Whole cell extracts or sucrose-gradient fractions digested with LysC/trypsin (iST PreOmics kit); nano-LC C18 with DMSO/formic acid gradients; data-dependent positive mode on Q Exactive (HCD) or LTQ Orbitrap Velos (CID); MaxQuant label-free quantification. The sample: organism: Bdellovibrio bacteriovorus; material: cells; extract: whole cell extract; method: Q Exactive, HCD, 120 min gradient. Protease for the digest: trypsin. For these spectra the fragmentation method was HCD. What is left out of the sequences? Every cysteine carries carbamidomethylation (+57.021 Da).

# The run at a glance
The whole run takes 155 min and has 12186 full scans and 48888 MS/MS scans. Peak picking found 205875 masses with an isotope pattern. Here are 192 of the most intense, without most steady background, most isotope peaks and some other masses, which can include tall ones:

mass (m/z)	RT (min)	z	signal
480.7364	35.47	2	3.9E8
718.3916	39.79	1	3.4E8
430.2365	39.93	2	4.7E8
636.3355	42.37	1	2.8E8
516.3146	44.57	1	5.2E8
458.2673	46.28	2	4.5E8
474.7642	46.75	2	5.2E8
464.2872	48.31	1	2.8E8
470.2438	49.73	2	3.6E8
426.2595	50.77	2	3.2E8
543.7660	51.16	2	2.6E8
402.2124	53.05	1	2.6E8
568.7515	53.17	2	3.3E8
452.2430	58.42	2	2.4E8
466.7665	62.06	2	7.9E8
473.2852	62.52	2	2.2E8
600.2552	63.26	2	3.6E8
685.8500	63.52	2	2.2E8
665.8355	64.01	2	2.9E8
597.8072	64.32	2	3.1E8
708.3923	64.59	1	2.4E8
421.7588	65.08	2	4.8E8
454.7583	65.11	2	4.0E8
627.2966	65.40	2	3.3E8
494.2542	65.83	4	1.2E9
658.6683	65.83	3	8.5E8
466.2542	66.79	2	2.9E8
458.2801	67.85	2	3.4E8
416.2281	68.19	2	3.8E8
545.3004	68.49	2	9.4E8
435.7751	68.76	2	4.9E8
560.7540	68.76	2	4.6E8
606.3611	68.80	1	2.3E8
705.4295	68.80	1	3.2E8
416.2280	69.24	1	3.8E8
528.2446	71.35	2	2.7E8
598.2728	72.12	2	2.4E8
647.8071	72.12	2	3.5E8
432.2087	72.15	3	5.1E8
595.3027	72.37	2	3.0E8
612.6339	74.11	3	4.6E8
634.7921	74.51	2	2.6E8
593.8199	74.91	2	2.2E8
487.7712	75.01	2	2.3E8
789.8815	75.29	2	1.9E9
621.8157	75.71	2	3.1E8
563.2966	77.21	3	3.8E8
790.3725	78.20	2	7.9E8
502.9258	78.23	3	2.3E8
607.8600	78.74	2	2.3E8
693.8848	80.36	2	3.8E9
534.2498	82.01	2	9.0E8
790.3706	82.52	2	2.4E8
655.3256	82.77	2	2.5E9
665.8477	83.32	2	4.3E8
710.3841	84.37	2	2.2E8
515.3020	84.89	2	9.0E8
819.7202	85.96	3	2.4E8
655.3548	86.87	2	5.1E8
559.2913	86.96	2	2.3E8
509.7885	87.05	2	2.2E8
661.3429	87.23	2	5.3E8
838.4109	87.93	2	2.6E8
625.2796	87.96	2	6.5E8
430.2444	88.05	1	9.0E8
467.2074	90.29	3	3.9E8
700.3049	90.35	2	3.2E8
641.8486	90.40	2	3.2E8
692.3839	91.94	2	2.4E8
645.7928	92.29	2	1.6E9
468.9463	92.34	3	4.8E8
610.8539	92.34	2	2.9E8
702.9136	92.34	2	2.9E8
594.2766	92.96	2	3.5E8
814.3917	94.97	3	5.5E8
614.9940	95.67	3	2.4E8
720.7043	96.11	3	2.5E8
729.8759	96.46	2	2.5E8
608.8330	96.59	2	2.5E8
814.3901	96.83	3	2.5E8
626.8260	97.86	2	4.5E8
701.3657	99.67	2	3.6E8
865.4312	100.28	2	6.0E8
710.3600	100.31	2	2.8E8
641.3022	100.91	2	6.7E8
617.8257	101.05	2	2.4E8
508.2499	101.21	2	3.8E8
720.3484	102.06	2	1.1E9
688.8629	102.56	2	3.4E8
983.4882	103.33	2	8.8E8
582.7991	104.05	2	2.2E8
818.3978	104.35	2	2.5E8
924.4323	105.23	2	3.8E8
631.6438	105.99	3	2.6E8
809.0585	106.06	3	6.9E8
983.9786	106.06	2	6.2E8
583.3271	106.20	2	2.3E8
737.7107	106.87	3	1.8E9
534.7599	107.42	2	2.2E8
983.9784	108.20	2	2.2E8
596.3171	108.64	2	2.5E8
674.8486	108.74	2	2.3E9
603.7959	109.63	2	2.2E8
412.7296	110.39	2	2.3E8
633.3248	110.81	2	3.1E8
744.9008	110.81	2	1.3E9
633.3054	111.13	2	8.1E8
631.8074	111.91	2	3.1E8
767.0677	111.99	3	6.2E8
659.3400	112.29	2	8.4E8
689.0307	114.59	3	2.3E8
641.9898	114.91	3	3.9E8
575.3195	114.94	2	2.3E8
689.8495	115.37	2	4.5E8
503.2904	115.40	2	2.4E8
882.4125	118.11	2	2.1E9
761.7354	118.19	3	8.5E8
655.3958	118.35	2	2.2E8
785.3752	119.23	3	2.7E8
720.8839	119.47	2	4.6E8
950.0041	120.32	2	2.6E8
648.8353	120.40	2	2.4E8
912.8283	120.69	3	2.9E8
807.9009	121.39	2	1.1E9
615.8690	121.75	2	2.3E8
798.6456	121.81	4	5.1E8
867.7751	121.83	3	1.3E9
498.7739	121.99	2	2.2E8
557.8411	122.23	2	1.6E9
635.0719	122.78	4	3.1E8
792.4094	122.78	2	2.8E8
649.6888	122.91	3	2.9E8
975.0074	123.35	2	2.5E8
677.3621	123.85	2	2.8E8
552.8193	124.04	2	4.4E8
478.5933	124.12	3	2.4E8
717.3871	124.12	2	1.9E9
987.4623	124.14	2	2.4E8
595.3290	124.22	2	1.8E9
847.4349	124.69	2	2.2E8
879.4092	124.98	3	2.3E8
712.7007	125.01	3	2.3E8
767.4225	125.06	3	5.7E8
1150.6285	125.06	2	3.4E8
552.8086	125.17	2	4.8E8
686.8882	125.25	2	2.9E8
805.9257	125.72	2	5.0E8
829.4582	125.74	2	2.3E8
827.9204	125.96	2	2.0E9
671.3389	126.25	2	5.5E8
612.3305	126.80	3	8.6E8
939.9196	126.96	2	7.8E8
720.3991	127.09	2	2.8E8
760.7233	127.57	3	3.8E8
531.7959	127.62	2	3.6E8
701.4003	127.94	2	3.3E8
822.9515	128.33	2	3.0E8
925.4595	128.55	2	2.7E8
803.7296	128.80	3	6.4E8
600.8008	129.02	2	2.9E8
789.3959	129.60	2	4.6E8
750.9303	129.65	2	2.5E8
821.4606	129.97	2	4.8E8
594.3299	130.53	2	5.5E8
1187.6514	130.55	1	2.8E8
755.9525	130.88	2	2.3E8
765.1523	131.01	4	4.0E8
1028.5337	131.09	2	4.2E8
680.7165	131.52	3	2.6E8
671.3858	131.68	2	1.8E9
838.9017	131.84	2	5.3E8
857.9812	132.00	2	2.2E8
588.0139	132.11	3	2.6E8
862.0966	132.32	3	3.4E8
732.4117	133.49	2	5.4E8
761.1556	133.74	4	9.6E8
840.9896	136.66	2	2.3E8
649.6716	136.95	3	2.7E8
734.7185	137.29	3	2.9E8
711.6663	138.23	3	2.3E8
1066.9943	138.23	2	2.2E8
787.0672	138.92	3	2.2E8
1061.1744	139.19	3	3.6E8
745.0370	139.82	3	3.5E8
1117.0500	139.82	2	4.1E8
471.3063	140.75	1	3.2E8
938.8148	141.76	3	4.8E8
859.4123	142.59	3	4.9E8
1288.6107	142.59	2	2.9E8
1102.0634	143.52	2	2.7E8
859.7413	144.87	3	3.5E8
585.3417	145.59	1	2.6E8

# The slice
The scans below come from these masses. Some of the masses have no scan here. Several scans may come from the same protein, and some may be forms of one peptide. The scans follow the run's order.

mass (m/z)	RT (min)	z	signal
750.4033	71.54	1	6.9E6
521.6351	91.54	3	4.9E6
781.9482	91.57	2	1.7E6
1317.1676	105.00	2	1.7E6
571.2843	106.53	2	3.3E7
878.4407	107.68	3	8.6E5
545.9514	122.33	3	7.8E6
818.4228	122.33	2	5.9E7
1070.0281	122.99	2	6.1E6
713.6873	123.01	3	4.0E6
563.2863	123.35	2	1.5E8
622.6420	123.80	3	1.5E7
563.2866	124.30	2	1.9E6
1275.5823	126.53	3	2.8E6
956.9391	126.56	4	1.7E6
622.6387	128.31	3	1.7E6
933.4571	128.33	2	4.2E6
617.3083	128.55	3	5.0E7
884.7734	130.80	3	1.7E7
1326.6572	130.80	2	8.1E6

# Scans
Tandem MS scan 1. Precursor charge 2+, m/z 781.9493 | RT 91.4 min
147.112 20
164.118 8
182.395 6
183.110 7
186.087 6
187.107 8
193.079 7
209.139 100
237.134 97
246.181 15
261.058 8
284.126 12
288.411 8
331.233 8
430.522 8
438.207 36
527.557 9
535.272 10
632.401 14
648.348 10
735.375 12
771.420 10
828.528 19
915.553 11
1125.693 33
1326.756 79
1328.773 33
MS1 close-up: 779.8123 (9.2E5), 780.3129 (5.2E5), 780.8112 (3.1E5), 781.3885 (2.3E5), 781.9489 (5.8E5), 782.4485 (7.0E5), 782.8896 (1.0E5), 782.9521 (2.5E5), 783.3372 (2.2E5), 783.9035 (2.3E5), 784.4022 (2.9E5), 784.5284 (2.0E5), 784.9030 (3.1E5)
Best hit: HVSNPLSPVSSVLVK
Certainty: 0.99
Fragment matches:
147.112 20 y1
164.118 8 n/a
182.395 6 n/a
183.110 7 n/a
186.087 6 n/a
187.107 8 internal-VS
193.079 7 n/a
209.139 100 a2
237.134 97 b2
246.181 15 y2
261.058 8 n/a
284.126 12 n/a
288.411 8 n/a
331.233 8 n/a
430.522 8 n/a
438.207 36 b4
527.557 9 n/a
535.272 10 b5
632.401 14 y6
648.348 10 b6
735.375 12 b7
771.420 10 n/a
828.528 19 y8
915.553 11 y9
1125.693 33 y11
1326.756 79 y13
1328.773 33 n/a

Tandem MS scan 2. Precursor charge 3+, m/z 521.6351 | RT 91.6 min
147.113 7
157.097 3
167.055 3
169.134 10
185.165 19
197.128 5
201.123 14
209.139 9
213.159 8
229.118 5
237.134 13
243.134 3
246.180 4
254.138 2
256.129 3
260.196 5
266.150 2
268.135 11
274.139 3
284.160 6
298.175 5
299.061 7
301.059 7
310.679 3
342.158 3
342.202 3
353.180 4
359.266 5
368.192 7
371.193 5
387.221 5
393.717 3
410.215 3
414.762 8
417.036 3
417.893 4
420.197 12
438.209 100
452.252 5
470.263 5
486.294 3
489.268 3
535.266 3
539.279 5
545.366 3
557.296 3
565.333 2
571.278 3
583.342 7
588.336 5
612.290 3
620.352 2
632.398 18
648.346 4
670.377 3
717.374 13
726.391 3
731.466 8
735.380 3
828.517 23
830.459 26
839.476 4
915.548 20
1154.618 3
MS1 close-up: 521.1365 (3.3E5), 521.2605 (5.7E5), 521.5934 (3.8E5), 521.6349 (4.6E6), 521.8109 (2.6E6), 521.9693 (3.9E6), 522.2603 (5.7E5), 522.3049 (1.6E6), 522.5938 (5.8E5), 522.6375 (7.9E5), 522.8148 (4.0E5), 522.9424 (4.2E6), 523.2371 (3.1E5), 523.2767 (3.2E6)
Same neutral mass as scan 1, in a different charge state and at about the same time. Shared peaks include that scan's b5, b6, b7, y1, y2, y6, y8 and y9.
Best hit: HVSNPLSPVSSVLVK
Certainty: 0.99
Fragment matches:
147.113 7 y1
157.097 3 n/a
167.055 3 n/a
169.134 10 internal-PV-CO
185.165 19 internal-VL-CO
197.128 5 internal-PV
201.123 14 internal-LS
209.139 9 a2
213.159 8 internal-VL
229.118 5 n/a
237.134 13 b2
243.134 3 n/a
246.180 4 y2
254.138 2 n/a
256.129 3 internal-VSS-H2O
260.196 5 n/a
266.150 2 internal-SPV-H2O
268.135 11 b5 2+
274.139 3 internal-VSS
284.160 6 internal-SPV
298.175 5 internal-PLS
299.061 7 n/a
301.059 7 n/a
310.679 3 n/a
342.158 3 n/a
342.202 3 n/a
353.180 4 n/a
359.266 5 y3
368.192 7 b7 2+
371.193 5 internal-SPVS
387.221 5 internal-SSVL
393.717 3 n/a
410.215 3 a4
414.762 8 y8 2+
417.036 3 n/a
417.893 4 n/a
420.197 12 b4-H2O
438.209 100 b4
452.252 5 n/a
470.263 5 internal-PVSSV
486.294 3 n/a
489.268 3 n/a
535.266 3 b5
539.279 5 n/a
545.366 3 y5
557.296 3 n/a
565.333 2 n/a
571.278 3 n/a
583.342 7 internal-PVSSVL
588.336 5 n/a
612.290 3 n/a
620.352 2 a6
632.398 18 y6
648.346 4 b6
670.377 3 n/a
717.374 13 b7-H2O
726.391 3 n/a
731.466 8 y7
735.380 3 b7
828.517 23 y8
830.459 26 n/a
839.476 4 n/a
915.548 20 y9
1154.618 3 n/a

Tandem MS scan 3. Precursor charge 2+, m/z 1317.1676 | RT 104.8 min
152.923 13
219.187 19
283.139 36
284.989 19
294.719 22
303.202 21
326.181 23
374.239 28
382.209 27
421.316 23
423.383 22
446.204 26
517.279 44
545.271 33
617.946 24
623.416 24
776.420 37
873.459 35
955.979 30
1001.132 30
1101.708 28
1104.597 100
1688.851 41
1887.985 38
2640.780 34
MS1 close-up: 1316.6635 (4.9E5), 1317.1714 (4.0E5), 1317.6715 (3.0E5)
Best hit: YPANVVTQAGNDAQVTQVSDVTAGVK at M+1
Certainty: 0.90
Fragment matches:
152.923 13 n/a
219.187 19 n/a
283.139 36 internal-PAN
284.989 19 n/a
294.719 22 n/a
303.202 21 y3
326.181 23 n/a
374.239 28 y4
382.209 27 internal-PANV
421.316 23 n/a
423.383 22 n/a
446.204 26 b4
517.279 44 a5
545.271 33 b5
617.946 24 n/a
623.416 24 n/a
776.420 37 y8
873.459 35 b8
955.979 30 n/a
1001.132 30 n/a
1101.708 28 n/a
1104.597 100 y11
1688.851 41 y17
1887.985 38 n/a
2640.780 34 n/a

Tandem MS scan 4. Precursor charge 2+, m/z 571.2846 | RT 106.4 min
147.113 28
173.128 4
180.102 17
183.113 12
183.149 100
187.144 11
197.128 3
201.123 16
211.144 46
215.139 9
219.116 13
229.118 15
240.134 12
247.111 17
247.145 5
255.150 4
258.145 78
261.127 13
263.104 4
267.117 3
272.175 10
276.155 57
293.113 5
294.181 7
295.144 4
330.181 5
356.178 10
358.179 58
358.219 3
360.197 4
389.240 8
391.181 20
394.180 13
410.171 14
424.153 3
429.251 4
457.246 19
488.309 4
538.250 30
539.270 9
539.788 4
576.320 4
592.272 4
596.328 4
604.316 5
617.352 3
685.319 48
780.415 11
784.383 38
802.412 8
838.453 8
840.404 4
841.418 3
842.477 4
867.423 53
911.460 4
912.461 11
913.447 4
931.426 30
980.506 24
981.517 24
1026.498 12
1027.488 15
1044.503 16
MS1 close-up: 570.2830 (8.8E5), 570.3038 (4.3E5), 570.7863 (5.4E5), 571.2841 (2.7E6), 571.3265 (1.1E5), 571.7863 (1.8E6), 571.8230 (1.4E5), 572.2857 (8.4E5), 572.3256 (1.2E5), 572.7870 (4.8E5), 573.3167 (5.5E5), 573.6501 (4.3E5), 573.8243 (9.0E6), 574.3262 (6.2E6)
Best hit: PLM[Oxidation]VFFDEK
Certainty: 0.99
Fragment matches:
147.113 28 y1
173.128 4 n/a
180.102 17 n/a
183.113 12 n/a
183.149 100 a2
187.144 11 n/a
197.128 3 n/a
201.123 16 n/a
211.144 46 b2
215.139 9 n/a
219.116 13 internal-M[Oxidation]V-CO
229.118 15 n/a
240.134 12 n/a
247.111 17 internal-M[Oxidation]V
247.145 5 internal-VF
255.150 4 n/a
258.145 78 y2-H2O
261.127 13 internal-LM[Oxidation]
263.104 4 internal-FD
267.117 3 n/a
272.175 10 n/a
276.155 57 y2
293.113 5 n/a
294.181 7 b3-CH4SO
295.144 4 internal-FF
330.181 5 a3
356.178 10 n/a
358.179 58 b3
358.219 3 n/a
360.197 4 internal-LM[Oxidation]V
389.240 8 n/a
391.181 20 y3
394.180 13 internal-M[Oxidation]VF
410.171 14 internal-FFD
424.153 3 n/a
429.251 4 a4
457.246 19 b4
488.309 4 n/a
538.250 30 y4
539.270 9 n/a
539.788 4 n/a
576.320 4 a5
592.272 4 n/a
596.328 4 n/a
604.316 5 b5
617.352 3 n/a
685.319 48 y5
780.415 11 n/a
784.383 38 y6
802.412 8 b7-CH4SO
838.453 8 n/a
840.404 4 n/a
841.418 3 n/a
842.477 4 n/a
867.423 53 y7-CH4SO
911.460 4 n/a
912.461 11 n/a
913.447 4 n/a
931.426 30 y7
980.506 24 y8-CH4SO
981.517 24 y8-CH4SO isotope
1026.498 12 y8-H2O
1027.488 15 y8-NH3
1044.503 16 y8

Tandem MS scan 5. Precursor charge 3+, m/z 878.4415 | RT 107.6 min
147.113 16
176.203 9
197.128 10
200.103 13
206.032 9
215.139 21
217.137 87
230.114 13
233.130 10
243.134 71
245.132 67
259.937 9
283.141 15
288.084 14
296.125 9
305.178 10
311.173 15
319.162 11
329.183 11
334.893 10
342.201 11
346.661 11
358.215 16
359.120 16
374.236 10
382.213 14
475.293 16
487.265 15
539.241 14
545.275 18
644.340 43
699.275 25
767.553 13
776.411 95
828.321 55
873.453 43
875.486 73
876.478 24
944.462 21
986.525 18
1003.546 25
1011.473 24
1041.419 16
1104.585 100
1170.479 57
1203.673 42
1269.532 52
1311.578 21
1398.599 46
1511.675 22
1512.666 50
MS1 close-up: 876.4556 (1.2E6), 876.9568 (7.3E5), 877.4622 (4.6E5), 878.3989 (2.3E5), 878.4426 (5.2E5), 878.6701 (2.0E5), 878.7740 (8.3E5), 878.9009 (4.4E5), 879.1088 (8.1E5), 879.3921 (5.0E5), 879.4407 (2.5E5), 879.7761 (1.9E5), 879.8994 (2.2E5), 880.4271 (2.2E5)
Best hit: YPANVVTQAGN[Deamidated]DAQVTQVSDVTAGVK
Certainty: 0.60
Other possibilities: YPANVVTQAGNDAQVTQVSDVTAGVK at M+1 (prob. 0.10); YPANVVTQAGNDAQ[Deamidated]VTQVSDVTAGVK (prob. 0.10); something else (prob. 0.20)
Fragment matches, assuming the first:
147.113 16 y1
176.203 9 n/a
197.128 10 n/a
200.103 13 n/a
206.032 9 n/a
215.139 21 n/a
217.137 87 n/a
230.114 13 internal-TAG
233.130 10 a2
243.134 71 n/a
245.132 67 n/a
259.937 9 n/a
283.141 15 internal-PAN
288.084 14 internal-GN[Deamidated]D
296.125 9 n/a
305.178 10 n/a
311.173 15 internal-VTQ-H2O
319.162 11 n/a
329.183 11 internal-VTQ
334.893 10 n/a
342.201 11 n/a
346.661 11 n/a
358.215 16 n/a
359.120 16 internal-AGN[Deamidated]D
374.236 10 y4
382.213 14 internal-PANV
475.293 16 y5
487.265 15 n/a
539.241 14 n/a
545.275 18 b5
644.340 43 b6
699.275 25 n/a
767.553 13 n/a
776.411 95 y8
828.321 55 n/a
873.453 43 b8
875.486 73 y9
876.478 24 n/a
944.462 21 n/a
986.525 18 y10-NH3
1003.546 25 y10
1011.473 24 n/a
1041.419 16 n/a
1104.585 100 y11
1170.479 57 n/a
1203.673 42 y12
1269.532 52 n/a
1311.578 21 n/a
1398.599 46 n/a
1511.675 22 n/a
1512.666 50 n/a

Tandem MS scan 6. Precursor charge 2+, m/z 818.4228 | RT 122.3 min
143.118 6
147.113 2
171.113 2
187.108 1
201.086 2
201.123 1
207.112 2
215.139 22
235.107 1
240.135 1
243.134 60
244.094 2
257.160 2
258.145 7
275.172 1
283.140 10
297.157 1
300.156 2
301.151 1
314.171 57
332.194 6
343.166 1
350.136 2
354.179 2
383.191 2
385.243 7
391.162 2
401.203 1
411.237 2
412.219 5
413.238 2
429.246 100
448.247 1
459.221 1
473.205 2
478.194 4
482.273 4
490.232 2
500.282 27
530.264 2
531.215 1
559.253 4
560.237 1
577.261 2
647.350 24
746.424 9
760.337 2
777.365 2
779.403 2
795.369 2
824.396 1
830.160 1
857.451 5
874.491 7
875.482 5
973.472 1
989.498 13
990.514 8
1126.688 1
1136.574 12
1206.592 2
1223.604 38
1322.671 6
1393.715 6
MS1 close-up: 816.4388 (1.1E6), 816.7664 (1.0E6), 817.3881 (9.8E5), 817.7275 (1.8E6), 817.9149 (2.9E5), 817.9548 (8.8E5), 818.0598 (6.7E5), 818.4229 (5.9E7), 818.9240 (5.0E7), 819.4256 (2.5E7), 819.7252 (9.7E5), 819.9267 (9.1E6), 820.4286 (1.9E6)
Best hit: LEAVSFDQVFAPGQK
Certainty: 0.99
Fragment matches:
143.118 6 internal-AV-CO
147.113 2 y1
171.113 2 internal-AV
187.108 1 internal-VS
201.086 2 internal-EA
201.123 1 n/a
207.112 2 internal-SF-CO
215.139 22 a2
235.107 1 internal-SF
240.135 1 n/a
243.134 60 b2
244.094 2 internal-DQ
257.160 2 y2-H2O
258.145 7 y2-NH3
275.172 1 y2
283.140 10 internal-PGQ
297.157 1 n/a
300.156 2 internal-EAV
301.151 1 n/a
314.171 57 b3
332.194 6 y3
343.166 1 n/a
350.136 2 internal-SFD
354.179 2 internal-APGQ
383.191 2 n/a
385.243 7 a4
391.162 2 internal-FDQ
401.203 1 n/a
411.237 2 y4-H2O
412.219 5 y4-NH3
413.238 2 b4
429.246 100 y4
448.247 1 n/a
459.221 1 n/a
473.205 2 n/a
478.194 4 internal-SFDQ
482.273 4 n/a
490.232 2 internal-FDQV
500.282 27 y5
530.264 2 n/a
531.215 1 n/a
559.253 4 n/a
560.237 1 n/a
577.261 2 n/a
647.350 24 b6
746.424 9 y7
760.337 2 n/a
777.365 2 n/a
779.403 2 n/a
795.369 2 n/a
824.396 1 n/a
830.160 1 n/a
857.451 5 y8-NH3
874.491 7 y8
875.482 5 n/a
973.472 1 n/a
989.498 13 b9
990.514 8 n/a
1126.688 1 n/a
1136.574 12 b10
1206.592 2 y11-NH3
1223.604 38 y11
1322.671 6 y12
1393.715 6 y13

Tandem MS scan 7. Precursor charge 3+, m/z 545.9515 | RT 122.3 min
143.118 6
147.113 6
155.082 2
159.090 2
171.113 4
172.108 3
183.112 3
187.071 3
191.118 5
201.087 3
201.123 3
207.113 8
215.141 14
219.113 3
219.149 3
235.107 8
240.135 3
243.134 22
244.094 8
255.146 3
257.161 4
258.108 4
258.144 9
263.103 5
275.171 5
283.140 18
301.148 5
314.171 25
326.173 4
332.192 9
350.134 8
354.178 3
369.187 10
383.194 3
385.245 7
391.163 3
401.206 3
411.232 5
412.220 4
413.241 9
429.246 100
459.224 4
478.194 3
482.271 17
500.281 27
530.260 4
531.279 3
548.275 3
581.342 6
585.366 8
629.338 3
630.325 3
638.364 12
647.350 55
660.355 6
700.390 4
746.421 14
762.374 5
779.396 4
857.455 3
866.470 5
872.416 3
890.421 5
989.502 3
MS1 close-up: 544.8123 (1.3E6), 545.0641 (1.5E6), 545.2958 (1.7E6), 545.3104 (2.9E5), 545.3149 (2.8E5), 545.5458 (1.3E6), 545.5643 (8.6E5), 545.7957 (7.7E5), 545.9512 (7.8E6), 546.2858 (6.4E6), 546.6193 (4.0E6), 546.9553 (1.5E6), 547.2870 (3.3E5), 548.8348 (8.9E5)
Same neutral mass as scan 6, in a different charge state and at about the same time. The peaks in common include scan 6's b3, b4, b9, y1, y2, y3, y4 and y7.
Best hit: LEAVSFDQVFAPGQK
Certainty: 0.99
Fragment matches:
143.118 6 internal-AV-CO
147.113 6 y1
155.082 2 internal-PG
159.090 2 n/a
171.113 4 internal-AV
172.108 3 n/a
183.112 3 n/a
187.071 3 n/a
191.118 5 internal-FA-CO
201.087 3 internal-EA
201.123 3 n/a
207.113 8 internal-SF-CO
215.141 14 a2
219.113 3 internal-FA
219.149 3 n/a
235.107 8 internal-SF
240.135 3 n/a
243.134 22 b2
244.094 8 internal-DQ
255.146 3 n/a
257.161 4 y2-H2O
258.108 4 n/a
258.144 9 y2-NH3
263.103 5 internal-FD
275.171 5 y2
283.140 18 internal-PGQ
301.148 5 n/a
314.171 25 b3
326.173 4 n/a
332.192 9 y3
350.134 8 internal-SFD
354.178 3 internal-APGQ
369.187 10 n/a
383.194 3 n/a
385.245 7 a4
391.163 3 internal-FDQ
401.206 3 n/a
411.232 5 y4-H2O
412.220 4 y4-NH3
413.241 9 b4
429.246 100 y4
459.224 4 n/a
478.194 3 internal-SFDQ
482.271 17 n/a
500.281 27 n/a
530.260 4 n/a
531.279 3 n/a
548.275 3 n/a
581.342 6 n/a
585.366 8 n/a
629.338 3 b6-H2O
630.325 3 y6-NH3
638.364 12 n/a
647.350 55 n/a
660.355 6 n/a
700.390 4 n/a
746.421 14 y7
762.374 5 b7
779.396 4 n/a
857.455 3 y8-NH3
866.470 5 n/a
872.416 3 b8-H2O
890.421 5 b8
989.502 3 b9
Likely also present: RPDIVGLDAAILMHPM[Oxidation]VWK (4+), giving 369.187: b3, 482.271: b4, 581.342: b5, 638.364: b6, 866.470: b8

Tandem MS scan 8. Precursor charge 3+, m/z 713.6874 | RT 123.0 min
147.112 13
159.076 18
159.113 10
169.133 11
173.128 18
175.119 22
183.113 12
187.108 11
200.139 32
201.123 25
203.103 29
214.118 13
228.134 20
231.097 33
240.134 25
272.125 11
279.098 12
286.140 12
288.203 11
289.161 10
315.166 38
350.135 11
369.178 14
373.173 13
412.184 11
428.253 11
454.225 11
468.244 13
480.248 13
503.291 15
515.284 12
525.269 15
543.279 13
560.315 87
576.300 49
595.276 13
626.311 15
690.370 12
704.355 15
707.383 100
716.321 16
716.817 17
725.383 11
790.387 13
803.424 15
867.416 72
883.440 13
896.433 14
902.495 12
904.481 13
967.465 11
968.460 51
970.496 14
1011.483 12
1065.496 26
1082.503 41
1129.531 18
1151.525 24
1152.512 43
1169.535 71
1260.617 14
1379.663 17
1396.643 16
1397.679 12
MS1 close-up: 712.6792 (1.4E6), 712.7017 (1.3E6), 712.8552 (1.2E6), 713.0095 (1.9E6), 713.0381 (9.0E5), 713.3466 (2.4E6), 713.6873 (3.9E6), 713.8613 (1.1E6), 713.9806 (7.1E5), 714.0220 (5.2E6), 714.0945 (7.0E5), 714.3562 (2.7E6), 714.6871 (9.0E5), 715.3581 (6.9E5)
Best hit: ASVDGITVNISNTCFGTNLR
Certainty: 0.99
Fragment matches:
147.112 13 n/a
159.076 18 b2
159.113 10 internal-SV-CO
169.133 11 n/a
173.128 18 internal-TV-CO
175.119 22 y1
183.113 12 internal-TV-H2O
187.108 11 internal-SV
200.139 32 internal-NI-CO
201.123 25 internal-TV
203.103 29 n/a
214.118 13 internal-VN
228.134 20 internal-NI
231.097 33 n/a
240.134 25 b3-H2O
272.125 11 internal-VDG
279.098 12 n/a
286.140 12 internal-DGI
288.203 11 y2
289.161 10 n/a
315.166 38 internal-TVN
350.135 11 n/a
369.178 14 n/a
373.173 13 b4
412.184 11 b5-H2O
428.253 11 internal-ITVN
454.225 11 n/a
468.244 13 n/a
480.248 13 n/a
503.291 15 y4
515.284 12 a6
525.269 15 b6-H2O
543.279 13 b6
560.315 87 y5
576.300 49 n/a
595.276 13 n/a
626.311 15 b7-H2O
690.370 12 n/a
704.355 15 n/a
707.383 100 y6
716.321 16 n/a
716.817 17 n/a
725.383 11 b8-H2O
790.387 13 y14-NH3 2+
803.424 15 n/a
867.416 72 y7
883.440 13 n/a
896.433 14 n/a
902.495 12 n/a
904.481 13 n/a
967.465 11 n/a
968.460 51 y8
970.496 14 n/a
1011.483 12 n/a
1065.496 26 n/a
1082.503 41 y9
1129.531 18 n/a
1151.525 24 y10-H2O
1152.512 43 y10-NH3
1169.535 71 y10
1260.617 14 n/a
1379.663 17 n/a
1396.643 16 n/a
1397.679 12 n/a

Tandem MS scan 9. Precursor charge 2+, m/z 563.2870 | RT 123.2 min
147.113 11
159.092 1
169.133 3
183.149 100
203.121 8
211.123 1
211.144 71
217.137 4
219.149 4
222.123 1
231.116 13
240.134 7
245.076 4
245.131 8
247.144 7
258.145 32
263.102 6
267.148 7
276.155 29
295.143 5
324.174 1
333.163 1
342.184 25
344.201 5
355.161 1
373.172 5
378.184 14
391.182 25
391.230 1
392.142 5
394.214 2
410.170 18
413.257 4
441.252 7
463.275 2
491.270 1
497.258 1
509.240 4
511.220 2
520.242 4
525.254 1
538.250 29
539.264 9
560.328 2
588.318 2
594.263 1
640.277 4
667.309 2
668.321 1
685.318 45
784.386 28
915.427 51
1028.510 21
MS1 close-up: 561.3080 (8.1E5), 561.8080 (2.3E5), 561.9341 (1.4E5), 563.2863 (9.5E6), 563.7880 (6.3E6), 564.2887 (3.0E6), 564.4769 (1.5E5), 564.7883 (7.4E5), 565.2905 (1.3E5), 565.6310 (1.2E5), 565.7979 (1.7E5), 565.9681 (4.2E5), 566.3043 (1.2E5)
Against scan 4, this peptide measures about 16.00 Da lighter. Recurring here: that scan's b2, y1, y2, y3, y4, y5 and y6. Moved by the same mass: that scan's b3 to 342.184, b4 to 441.252, b5 to 588.318, y7 to 915.427, y8 to 1028.510.
Best hit: PLMVFFDEK
Certainty: 0.99
Fragment matches:
147.113 11 y1
159.092 1 n/a
169.133 3 n/a
183.149 100 a2
203.121 8 internal-MV-CO
211.123 1 n/a
211.144 71 b2
217.137 4 internal-LM-CO
219.149 4 internal-VF-CO
222.123 1 n/a
231.116 13 internal-MV
240.134 7 n/a
245.076 4 internal-DE
245.131 8 internal-LM
247.144 7 internal-VF
258.145 32 y2-H2O
263.102 6 internal-FD
267.148 7 internal-FF-CO
276.155 29 y2
295.143 5 internal-FF
324.174 1 b3-H2O
333.163 1 n/a
342.184 25 b3
344.201 5 internal-LMV
355.161 1 n/a
373.172 5 y3-H2O
378.184 14 internal-MVF
391.182 25 y3
391.230 1 n/a
392.142 5 internal-FDE
394.214 2 internal-VFF
410.170 18 internal-FFD
413.257 4 a4
441.252 7 b4
463.275 2 n/a
491.270 1 internal-LMVF
497.258 1 n/a
509.240 4 internal-VFFD
511.220 2 n/a
520.242 4 y4-H2O
525.254 1 internal-MVFF
538.250 29 y4
539.264 9 n/a
560.328 2 a5
588.318 2 b5
594.263 1 n/a
640.277 4 n/a
667.309 2 y5-H2O
668.321 1 n/a
685.318 45 y5
784.386 28 y6
915.427 51 y7
1028.510 21 y8

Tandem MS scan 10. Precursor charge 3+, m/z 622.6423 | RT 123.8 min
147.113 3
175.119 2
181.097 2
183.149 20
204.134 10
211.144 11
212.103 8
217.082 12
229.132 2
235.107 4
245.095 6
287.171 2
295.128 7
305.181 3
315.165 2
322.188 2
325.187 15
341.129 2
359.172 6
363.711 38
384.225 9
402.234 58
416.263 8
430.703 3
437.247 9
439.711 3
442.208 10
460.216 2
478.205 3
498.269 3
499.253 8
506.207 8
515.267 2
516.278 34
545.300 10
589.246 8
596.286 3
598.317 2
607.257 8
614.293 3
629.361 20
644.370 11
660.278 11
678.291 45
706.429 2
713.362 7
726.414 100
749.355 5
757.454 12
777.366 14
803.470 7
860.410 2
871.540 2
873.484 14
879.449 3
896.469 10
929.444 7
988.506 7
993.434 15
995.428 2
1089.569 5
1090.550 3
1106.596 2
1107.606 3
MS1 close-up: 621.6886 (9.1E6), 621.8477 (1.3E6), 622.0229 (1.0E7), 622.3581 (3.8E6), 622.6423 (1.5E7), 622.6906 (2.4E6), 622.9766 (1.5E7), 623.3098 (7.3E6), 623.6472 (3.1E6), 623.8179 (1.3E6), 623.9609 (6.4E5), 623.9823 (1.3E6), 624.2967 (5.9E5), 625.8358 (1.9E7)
Best hit: M[Oxidation]PNFTAVTDFPLNPTGK
Certainty: 0.99
Fragment matches:
147.113 3 y1
175.119 2 n/a
181.097 2 b2-CH4SO
183.149 20 internal-PL-CO
204.134 10 y2
211.144 11 internal-PL
212.103 8 internal-PN
217.082 12 internal-TD
229.132 2 n/a
235.107 4 n/a
245.095 6 b2
287.171 2 y3-H2O
295.128 7 n/a
305.181 3 y3
315.165 2 n/a
322.188 2 n/a
325.187 15 internal-PLN
341.129 2 b3-H2O
359.172 6 internal-PNF
363.711 38 y7 2+
384.225 9 y4-H2O
402.234 58 y4
416.263 8 n/a
430.703 3 n/a
437.247 9 y8 2+
439.711 3 n/a
442.208 10 b4-CH4SO
460.216 2 internal-PNFT
478.205 3 n/a
498.269 3 y5-H2O
499.253 8 y5-NH3
506.207 8 b4
515.267 2 n/a
516.278 34 y5
545.300 10 n/a
589.246 8 b5-H2O
596.286 3 n/a
598.317 2 n/a
607.257 8 b5
614.293 3 b6-CH4SO
629.361 20 y6
644.370 11 n/a
660.278 11 b6-H2O
678.291 45 b6
706.429 2 n/a
713.362 7 b7-CH4SO
726.414 100 y7
749.355 5 n/a
757.454 12 n/a
777.366 14 b7
803.470 7 n/a
860.410 2 n/a
871.540 2 n/a
873.484 14 y8
879.449 3 n/a
896.469 10 n/a
929.444 7 n/a
988.506 7 y9
993.434 15 b9
995.428 2 n/a
1089.569 5 n/a
1090.550 3 n/a
1106.596 2 n/a
1107.606 3 n/a
Likely also present: LAHIEQFGPILVEGLAR (3+), giving 175.119: y1, 322.188: b3, 416.263: y4, 545.300: y5, 644.370: y6, 757.454: y7, 1106.596: b10

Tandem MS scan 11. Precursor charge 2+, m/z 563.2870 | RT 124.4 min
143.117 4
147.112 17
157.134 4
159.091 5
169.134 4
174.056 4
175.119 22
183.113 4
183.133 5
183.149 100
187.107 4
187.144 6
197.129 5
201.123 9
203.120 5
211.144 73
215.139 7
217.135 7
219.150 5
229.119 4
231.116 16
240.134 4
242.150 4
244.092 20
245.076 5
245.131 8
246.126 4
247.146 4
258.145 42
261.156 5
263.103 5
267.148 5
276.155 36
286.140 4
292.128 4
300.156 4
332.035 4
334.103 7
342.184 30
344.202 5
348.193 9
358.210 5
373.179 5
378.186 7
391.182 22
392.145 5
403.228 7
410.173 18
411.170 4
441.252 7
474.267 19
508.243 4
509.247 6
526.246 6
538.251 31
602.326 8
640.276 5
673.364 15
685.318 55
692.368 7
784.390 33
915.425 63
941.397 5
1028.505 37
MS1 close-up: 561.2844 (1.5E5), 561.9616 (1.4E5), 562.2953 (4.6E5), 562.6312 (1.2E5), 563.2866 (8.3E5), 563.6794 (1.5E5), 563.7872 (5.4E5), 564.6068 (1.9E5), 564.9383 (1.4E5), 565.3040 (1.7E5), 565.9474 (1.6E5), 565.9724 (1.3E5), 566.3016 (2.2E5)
Same precursor as scan 9. The peaks in common include scan 9's y1, y2, y3, y4, y5, y6, y7 and y8.
Best hit: PLMVFFDEK
Certainty: 0.99
Fragment matches:
143.117 4 n/a
147.112 17 y1
157.134 4 n/a
159.091 5 n/a
169.134 4 n/a
174.056 4 n/a
175.119 22 n/a
183.113 4 n/a
183.133 5 n/a
183.149 100 a2
187.107 4 n/a
187.144 6 n/a
197.129 5 n/a
201.123 9 n/a
203.120 5 internal-MV-CO
211.144 73 b2
215.139 7 n/a
217.135 7 internal-LM-CO
219.150 5 internal-VF-CO
229.119 4 n/a
231.116 16 internal-MV
240.134 4 n/a
242.150 4 n/a
244.092 20 n/a
245.076 5 internal-DE
245.131 8 internal-LM
246.126 4 n/a
247.146 4 internal-VF
258.145 42 y2-H2O
261.156 5 n/a
263.103 5 internal-FD
267.148 5 n/a
276.155 36 y2
286.140 4 n/a
292.128 4 n/a
300.156 4 n/a
332.035 4 n/a
334.103 7 n/a
342.184 30 b3
344.202 5 internal-LMV
348.193 9 n/a
358.210 5 n/a
373.179 5 n/a
378.186 7 internal-MVF
391.182 22 y3
392.145 5 internal-FDE
403.228 7 n/a
410.173 18 internal-FFD
411.170 4 n/a
441.252 7 b4
474.267 19 n/a
508.243 4 n/a
509.247 6 n/a
526.246 6 n/a
538.251 31 y4
602.326 8 n/a
640.276 5 n/a
673.364 15 n/a
685.318 55 y5
692.368 7 n/a
784.390 33 y6
915.425 63 y7
941.397 5 n/a
1028.505 37 y8

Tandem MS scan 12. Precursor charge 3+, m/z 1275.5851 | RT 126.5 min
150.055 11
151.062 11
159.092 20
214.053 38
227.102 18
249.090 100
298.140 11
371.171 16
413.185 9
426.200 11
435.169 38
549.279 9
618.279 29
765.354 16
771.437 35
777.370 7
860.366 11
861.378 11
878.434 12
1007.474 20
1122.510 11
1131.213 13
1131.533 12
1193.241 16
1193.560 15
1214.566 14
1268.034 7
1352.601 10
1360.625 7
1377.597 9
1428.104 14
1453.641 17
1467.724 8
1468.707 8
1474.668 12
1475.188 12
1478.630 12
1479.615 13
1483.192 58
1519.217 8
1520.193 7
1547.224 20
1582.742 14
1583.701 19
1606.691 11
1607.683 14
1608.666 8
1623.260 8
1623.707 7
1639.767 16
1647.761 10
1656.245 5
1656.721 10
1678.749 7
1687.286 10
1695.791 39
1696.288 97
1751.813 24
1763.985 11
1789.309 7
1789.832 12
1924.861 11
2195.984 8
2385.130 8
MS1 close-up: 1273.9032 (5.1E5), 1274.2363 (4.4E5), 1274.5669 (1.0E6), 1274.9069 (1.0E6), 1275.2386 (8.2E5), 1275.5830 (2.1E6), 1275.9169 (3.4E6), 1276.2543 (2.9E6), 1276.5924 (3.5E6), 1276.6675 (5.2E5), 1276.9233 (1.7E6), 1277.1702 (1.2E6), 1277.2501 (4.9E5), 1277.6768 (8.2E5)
Best hit: TM[Oxidation]WPEAGAPGAFIAVDRN[Deamidated]GDGQITTEDELFGNQGDK
Certainty: 0.90
Fragment matches:
150.055 11 n/a
151.062 11 n/a
159.092 20 imm(W)
214.053 38 n/a
227.102 18 internal-PE
249.090 100 b2
298.140 11 internal-PEA
371.171 16 b3-CH4SO
413.185 9 internal-WPE
426.200 11 internal-PEAGA
435.169 38 b3
549.279 9 n/a
618.279 29 y6
765.354 16 y7
771.437 35 n/a
777.370 7 n/a
860.366 11 b8
861.378 11 n/a
878.434 12 y8
1007.474 20 y9
1122.510 11 y10
1131.213 13 n/a
1131.533 12 n/a
1193.241 16 n/a
1193.560 15 n/a
1214.566 14 n/a
1268.034 7 n/a
1352.601 10 y12
1360.625 7 n/a
1377.597 9 n/a
1428.104 14 n/a
1453.641 17 y13
1467.724 8 n/a
1468.707 8 n/a
1474.668 12 y28-NH3 2+
1475.188 12 n/a
1478.630 12 n/a
1479.615 13 n/a
1483.192 58 y28 2+
1519.217 8 n/a
1520.193 7 n/a
1547.224 20 y30 2+
1582.742 14 y31 2+
1583.701 19 n/a
1606.691 11 n/a
1607.683 14 n/a
1608.666 8 n/a
1623.260 8 n/a
1623.707 7 n/a
1639.767 16 n/a
1647.761 10 n/a
1656.245 5 n/a
1656.721 10 n/a
1678.749 7 n/a
1687.286 10 y33-NH3 2+
1695.791 39 y33 2+
1696.288 97 y33 2+ isotope
1751.813 24 y16
1763.985 11 n/a
1789.309 7 n/a
1789.832 12 n/a
1924.861 11 n/a
2195.984 8 n/a
2385.130 8 n/a

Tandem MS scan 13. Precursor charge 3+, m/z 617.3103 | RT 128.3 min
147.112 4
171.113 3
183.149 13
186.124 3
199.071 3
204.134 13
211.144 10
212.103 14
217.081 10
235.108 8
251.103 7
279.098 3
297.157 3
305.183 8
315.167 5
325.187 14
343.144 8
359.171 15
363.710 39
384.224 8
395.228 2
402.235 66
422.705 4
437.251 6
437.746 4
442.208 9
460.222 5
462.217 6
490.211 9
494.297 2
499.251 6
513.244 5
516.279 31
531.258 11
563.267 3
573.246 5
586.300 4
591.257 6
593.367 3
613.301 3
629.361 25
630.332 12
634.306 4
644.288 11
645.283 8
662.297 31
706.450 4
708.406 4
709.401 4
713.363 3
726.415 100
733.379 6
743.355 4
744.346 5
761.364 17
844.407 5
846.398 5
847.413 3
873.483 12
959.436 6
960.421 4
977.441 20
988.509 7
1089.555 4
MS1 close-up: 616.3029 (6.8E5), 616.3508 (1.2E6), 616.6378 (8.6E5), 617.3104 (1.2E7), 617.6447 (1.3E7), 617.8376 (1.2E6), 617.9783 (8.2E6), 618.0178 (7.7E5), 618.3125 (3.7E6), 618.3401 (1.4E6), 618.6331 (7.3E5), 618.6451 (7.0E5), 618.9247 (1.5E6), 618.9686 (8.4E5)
Compared with scan 10, the neutral mass is about 16.00 Da lighter. Shared peaks include scan 10's y3, y4, y5, y6, y7, y7 2+, y8 and y9. Moved by the same mass: that scan's b4 to 490.211, b5 to 591.257, b6 to 662.297, b7 to 761.364, b9 to 977.441.
Best hit: MPNFTAVTDFPLNPTGK
Certainty: 0.99
Fragment matches:
147.112 4 y1
171.113 3 internal-AV
183.149 13 internal-PL-CO
186.124 3 y2-H2O
199.071 3 internal-TD-H2O
204.134 13 y2
211.144 10 internal-PL
212.103 14 internal-PN
217.081 10 internal-TD
235.108 8 n/a
251.103 7 n/a
279.098 3 n/a
297.157 3 n/a
305.183 8 y3
315.167 5 n/a
325.187 14 internal-PLN
343.144 8 b3
359.171 15 internal-PNF
363.710 39 y7 2+
384.224 8 y4-H2O
395.228 2 n/a
402.235 66 y4
422.705 4 n/a
437.251 6 n/a
437.746 4 n/a
442.208 9 n/a
460.222 5 internal-PNFT
462.217 6 a4
490.211 9 b4
494.297 2 n/a
499.251 6 y5-NH3
513.244 5 n/a
516.279 31 y5
531.258 11 internal-PNFTA
563.267 3 a5
573.246 5 b5-H2O
586.300 4 y11-NH3 2+
591.257 6 b5
593.367 3 n/a
613.301 3 n/a
629.361 25 y6
630.332 12 y12 2+
634.306 4 a6
644.288 11 b6-H2O
645.283 8 n/a
662.297 31 b6
706.450 4 n/a
708.406 4 y7-H2O
709.401 4 n/a
713.363 3 n/a
726.415 100 y7
733.379 6 n/a
743.355 4 b7-H2O
744.346 5 b7-NH3
761.364 17 b7
844.407 5 b8-H2O
846.398 5 n/a
847.413 3 n/a
873.483 12 y8
959.436 6 b9-H2O
960.421 4 b9-NH3
977.441 20 b9
988.509 7 y9
1089.555 4 y10

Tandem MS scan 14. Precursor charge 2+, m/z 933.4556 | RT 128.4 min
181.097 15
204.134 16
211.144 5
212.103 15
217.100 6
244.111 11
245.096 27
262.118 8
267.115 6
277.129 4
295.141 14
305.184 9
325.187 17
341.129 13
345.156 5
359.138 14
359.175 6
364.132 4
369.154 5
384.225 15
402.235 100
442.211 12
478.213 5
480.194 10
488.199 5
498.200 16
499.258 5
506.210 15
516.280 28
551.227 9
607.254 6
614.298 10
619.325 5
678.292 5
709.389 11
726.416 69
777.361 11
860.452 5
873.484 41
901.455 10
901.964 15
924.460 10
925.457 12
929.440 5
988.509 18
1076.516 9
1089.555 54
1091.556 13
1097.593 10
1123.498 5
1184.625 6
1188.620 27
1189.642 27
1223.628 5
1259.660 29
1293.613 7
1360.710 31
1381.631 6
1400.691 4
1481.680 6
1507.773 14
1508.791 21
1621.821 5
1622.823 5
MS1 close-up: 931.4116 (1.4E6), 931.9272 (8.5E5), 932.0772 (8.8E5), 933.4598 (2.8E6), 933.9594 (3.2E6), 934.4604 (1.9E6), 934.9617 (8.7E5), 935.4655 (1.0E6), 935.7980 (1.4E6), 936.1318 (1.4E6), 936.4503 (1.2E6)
Same neutral mass as scan 10, at another charge, but 5 min later. Shared peaks include scan 10's b7, y2, y3, y4, y5, y7, y8 and y9.
Best hit: M[Oxidation]PNFTAVTDFPLNPTGK
Certainty: 0.99
Fragment matches:
181.097 15 b2-CH4SO
204.134 16 y2
211.144 5 internal-PL
212.103 15 internal-PN
217.100 6 a2
244.111 11 n/a
245.096 27 b2
262.118 8 internal-NF
267.115 6 n/a
277.129 4 n/a
295.141 14 b3-CH4SO
305.184 9 y3
325.187 17 internal-PLN
341.129 13 b3-H2O
345.156 5 n/a
359.138 14 b3
359.175 6 n/a
364.132 4 n/a
369.154 5 n/a
384.225 15 y4-H2O
402.235 100 y4
442.211 12 b4-CH4SO
478.213 5 a4
480.194 10 n/a
488.199 5 b4-H2O
498.200 16 n/a
499.258 5 n/a
506.210 15 b4
516.280 28 y5
551.227 9 n/a
607.254 6 b5
614.298 10 n/a
619.325 5 n/a
678.292 5 b6
709.389 11 y7-NH3
726.416 69 y7
777.361 11 b7
860.452 5 n/a
873.484 41 y8
901.455 10 parent-CH4SO 2+
901.964 15 parent-CH4SO 2+ isotope
924.460 10 parent-H2O 2+
925.457 12 n/a
929.440 5 b9-CH4SO
988.509 18 y9
1076.516 9 n/a
1089.555 54 y10
1091.556 13 n/a
1097.593 10 n/a
1123.498 5 n/a
1184.625 6 n/a
1188.620 27 y11
1189.642 27 n/a
1223.628 5 n/a
1259.660 29 y12
1293.613 7 n/a
1360.710 31 y13
1381.631 6 n/a
1400.691 4 b13-CH4SO
1481.680 6 n/a
1507.773 14 y14
1508.791 21 n/a
1621.821 5 y15
1622.823 5 y15 isotope

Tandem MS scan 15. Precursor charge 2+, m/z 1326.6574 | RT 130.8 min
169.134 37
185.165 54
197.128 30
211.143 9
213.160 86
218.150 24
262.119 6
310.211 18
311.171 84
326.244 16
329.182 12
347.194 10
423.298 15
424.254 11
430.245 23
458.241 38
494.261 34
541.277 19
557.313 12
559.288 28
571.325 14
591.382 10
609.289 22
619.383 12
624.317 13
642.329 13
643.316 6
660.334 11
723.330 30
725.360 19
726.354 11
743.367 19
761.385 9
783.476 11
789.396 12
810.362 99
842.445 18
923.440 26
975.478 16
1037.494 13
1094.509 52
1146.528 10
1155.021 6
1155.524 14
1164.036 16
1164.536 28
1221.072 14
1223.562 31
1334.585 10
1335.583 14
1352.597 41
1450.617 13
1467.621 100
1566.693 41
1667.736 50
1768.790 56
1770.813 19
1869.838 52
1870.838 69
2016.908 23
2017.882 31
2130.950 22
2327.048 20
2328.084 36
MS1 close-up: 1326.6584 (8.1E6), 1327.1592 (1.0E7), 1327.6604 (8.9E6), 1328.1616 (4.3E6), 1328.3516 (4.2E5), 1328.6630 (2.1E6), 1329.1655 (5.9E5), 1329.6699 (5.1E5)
Best hit: VILPVNFTTTVDEEGNISNDFEAK
Certainty: 0.99
Fragment matches:
169.134 37 internal-PV-CO
185.165 54 a2
197.128 30 internal-PV
211.143 9 internal-LP
213.160 86 b2
218.150 24 y2
262.119 6 internal-NF
310.211 18 internal-LPV
311.171 84 internal-PVN
326.244 16 b3
329.182 12 y3-H2O
347.194 10 y3
423.298 15 b4
424.254 11 internal-LPVN
430.245 23 n/a
458.241 38 internal-PVNF
494.261 34 y4
541.277 19 n/a
557.313 12 n/a
559.288 28 internal-PVNFT
571.325 14 n/a
591.382 10 n/a
609.289 22 y5
619.383 12 b6-NH3
624.317 13 n/a
642.329 13 n/a
643.316 6 n/a
660.334 11 internal-PVNFTT
723.330 30 y6
725.360 19 n/a
726.354 11 n/a
743.367 19 n/a
761.385 9 n/a
783.476 11 b7
789.396 12 n/a
810.362 99 y7
842.445 18 n/a
923.440 26 y8
975.478 16 n/a
1037.494 13 y9
1094.509 52 y10
1146.528 10 n/a
1155.021 6 y21-H2O 2+
1155.524 14 y21-NH3 2+
1164.036 16 y21 2+
1164.536 28 y21 2+ isotope
1221.072 14 n/a
1223.562 31 y11
1334.585 10 y12-H2O
1335.583 14 y12-NH3
1352.597 41 y12
1450.617 13 n/a
1467.621 100 y13
1566.693 41 y14
1667.736 50 y15
1768.790 56 y16
1770.813 19 n/a
1869.838 52 y17
1870.838 69 y17 isotope
2016.908 23 y18
2017.882 31 n/a
2130.950 22 y19
2327.048 20 y21
2328.084 36 n/a

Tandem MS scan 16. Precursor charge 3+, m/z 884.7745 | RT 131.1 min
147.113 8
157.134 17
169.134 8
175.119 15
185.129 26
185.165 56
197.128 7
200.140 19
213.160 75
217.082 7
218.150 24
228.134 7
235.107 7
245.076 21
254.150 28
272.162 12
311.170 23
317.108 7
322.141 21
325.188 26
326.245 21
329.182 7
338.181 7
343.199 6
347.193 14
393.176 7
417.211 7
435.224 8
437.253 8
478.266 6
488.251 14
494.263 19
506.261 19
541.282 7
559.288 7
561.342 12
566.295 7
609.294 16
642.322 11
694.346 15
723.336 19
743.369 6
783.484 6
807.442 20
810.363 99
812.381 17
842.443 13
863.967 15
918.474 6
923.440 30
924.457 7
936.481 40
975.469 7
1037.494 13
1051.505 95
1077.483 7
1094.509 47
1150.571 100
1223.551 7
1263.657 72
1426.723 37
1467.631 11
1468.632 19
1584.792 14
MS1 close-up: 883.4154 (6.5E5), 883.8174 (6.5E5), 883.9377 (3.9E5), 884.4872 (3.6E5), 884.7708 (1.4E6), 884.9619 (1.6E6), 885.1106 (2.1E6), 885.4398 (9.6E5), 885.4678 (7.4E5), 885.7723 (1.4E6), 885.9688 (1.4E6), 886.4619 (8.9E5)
Same neutral mass as scan 15, at another charge and at about the same time. The peaks in common include scan 15's y5, y6, y7, y8, y9, y10, y11 and y13.
Best hit: VILPVNFTTTVDEEGNISNDFEAK
Certainty: 0.99
Fragment matches:
147.113 8 y1
157.134 17 n/a
169.134 8 n/a
175.119 15 n/a
185.129 26 n/a
185.165 56 a2
197.128 7 n/a
200.140 19 y2-H2O
213.160 75 b2
217.082 7 n/a
218.150 24 y2
228.134 7 n/a
235.107 7 n/a
245.076 21 n/a
254.150 28 n/a
272.162 12 n/a
311.170 23 internal-PVN
317.108 7 internal-SND
322.141 21 n/a
325.188 26 n/a
326.245 21 b3
329.182 7 y3-H2O
338.181 7 n/a
343.199 6 n/a
347.193 14 y3
393.176 7 n/a
417.211 7 n/a
435.224 8 n/a
437.253 8 n/a
478.266 6 n/a
488.251 14 n/a
494.263 19 y4
506.261 19 n/a
541.282 7 n/a
559.288 7 internal-PVNFT
561.342 12 n/a
566.295 7 n/a
609.294 16 y5
642.322 11 n/a
694.346 15 n/a
723.336 19 y6
743.369 6 n/a
783.484 6 b7
807.442 20 n/a
810.363 99 y7
812.381 17 n/a
842.443 13 n/a
863.967 15 n/a
918.474 6 n/a
923.440 30 y8
924.457 7 n/a
936.481 40 n/a
975.469 7 n/a
1037.494 13 y9
1051.505 95 n/a
1077.483 7 y10-NH3
1094.509 47 y10
1150.571 100 n/a
1223.551 7 y11
1263.657 72 n/a
1426.723 37 n/a
1467.631 11 y13
1468.632 19 y13 isotope
1584.792 14 n/a
Likely also present: ALSAYLVDEIQEVYR (2+), giving 175.119: y1, 185.129: b2, 272.162: b3, 338.181: y2, 343.199: b4, 437.253: y3, 506.261: b5, 566.295: y4, 807.442: y6, 936.481: y7, 1051.505: y8, 1150.571: y9, 1263.657: y10, 1426.723: y11, 1584.792: y13

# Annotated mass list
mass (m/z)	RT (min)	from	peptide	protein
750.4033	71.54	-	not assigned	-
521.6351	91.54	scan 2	HVSNPLSPVSSVLVK	EF-hand domain-containing protein (Q6MJP7)
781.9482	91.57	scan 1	HVSNPLSPVSSVLVK	EF-hand domain-containing protein (Q6MJP7)
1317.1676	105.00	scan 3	YPANVVTQAGNDAQVTQVSDVTAGVK at M+1	EF-hand domain-containing protein (Q6MJP7)
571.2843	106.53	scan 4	PLM[Oxidation]VFFDEK	EF-hand domain-containing protein (Q6MJP7)
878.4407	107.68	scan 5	YPANVVTQAGN[Deamidated]DAQVTQVSDVTAGVK (uncertain)	EF-hand domain-containing protein (Q6MJP7)
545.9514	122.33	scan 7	LEAVSFDQVFAPGQK	EF-hand domain-containing protein (Q6MJP7)
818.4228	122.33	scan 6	LEAVSFDQVFAPGQK	EF-hand domain-containing protein (Q6MJP7)
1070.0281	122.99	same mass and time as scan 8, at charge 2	ASVDGITVNISNTCFGTNLR	EF-hand domain-containing protein (Q6MJP7)
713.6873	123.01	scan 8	ASVDGITVNISNTCFGTNLR	EF-hand domain-containing protein (Q6MJP7)
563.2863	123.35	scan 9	PLMVFFDEK	EF-hand domain-containing protein (Q6MJP7)
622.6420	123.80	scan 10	M[Oxidation]PNFTAVTDFPLNPTGK	EF-hand domain-containing protein (Q6MJP7)
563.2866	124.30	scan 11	PLMVFFDEK	EF-hand domain-containing protein (Q6MJP7)
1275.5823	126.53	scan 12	TM[Oxidation]WPEAGAPGAFIAVDRN[Deamidated]GDGQITTEDELFGNQGDK	EF-hand domain-containing protein (Q6MJP7)
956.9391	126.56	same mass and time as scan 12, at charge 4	TM[Oxidation]WPEAGAPGAFIAVDRN[Deamidated]GDGQITTEDELFGNQGDK	EF-hand domain-containing protein (Q6MJP7)
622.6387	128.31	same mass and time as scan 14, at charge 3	M[Oxidation]PNFTAVTDFPLNPTGK	EF-hand domain-containing protein (Q6MJP7)
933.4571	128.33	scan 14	M[Oxidation]PNFTAVTDFPLNPTGK	EF-hand domain-containing protein (Q6MJP7)
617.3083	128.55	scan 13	MPNFTAVTDFPLNPTGK	EF-hand domain-containing protein (Q6MJP7)
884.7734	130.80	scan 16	VILPVNFTTTVDEEGNISNDFEAK	EF-hand domain-containing protein (Q6MJP7)
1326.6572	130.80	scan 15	VILPVNFTTTVDEEGNISNDFEAK	EF-hand domain-containing protein (Q6MJP7)

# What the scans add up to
- Scans 1, 2, 3, 4, 5, 6, 7, 8, 9, 10, 11, 12, 13, 14, 15 and 16: 8 peptides of EF-hand domain-containing protein (Bd2723, Q6MJP7). These scans cover residues 51-85, 101-126, 136-174 and 220-281 of its 384 residues.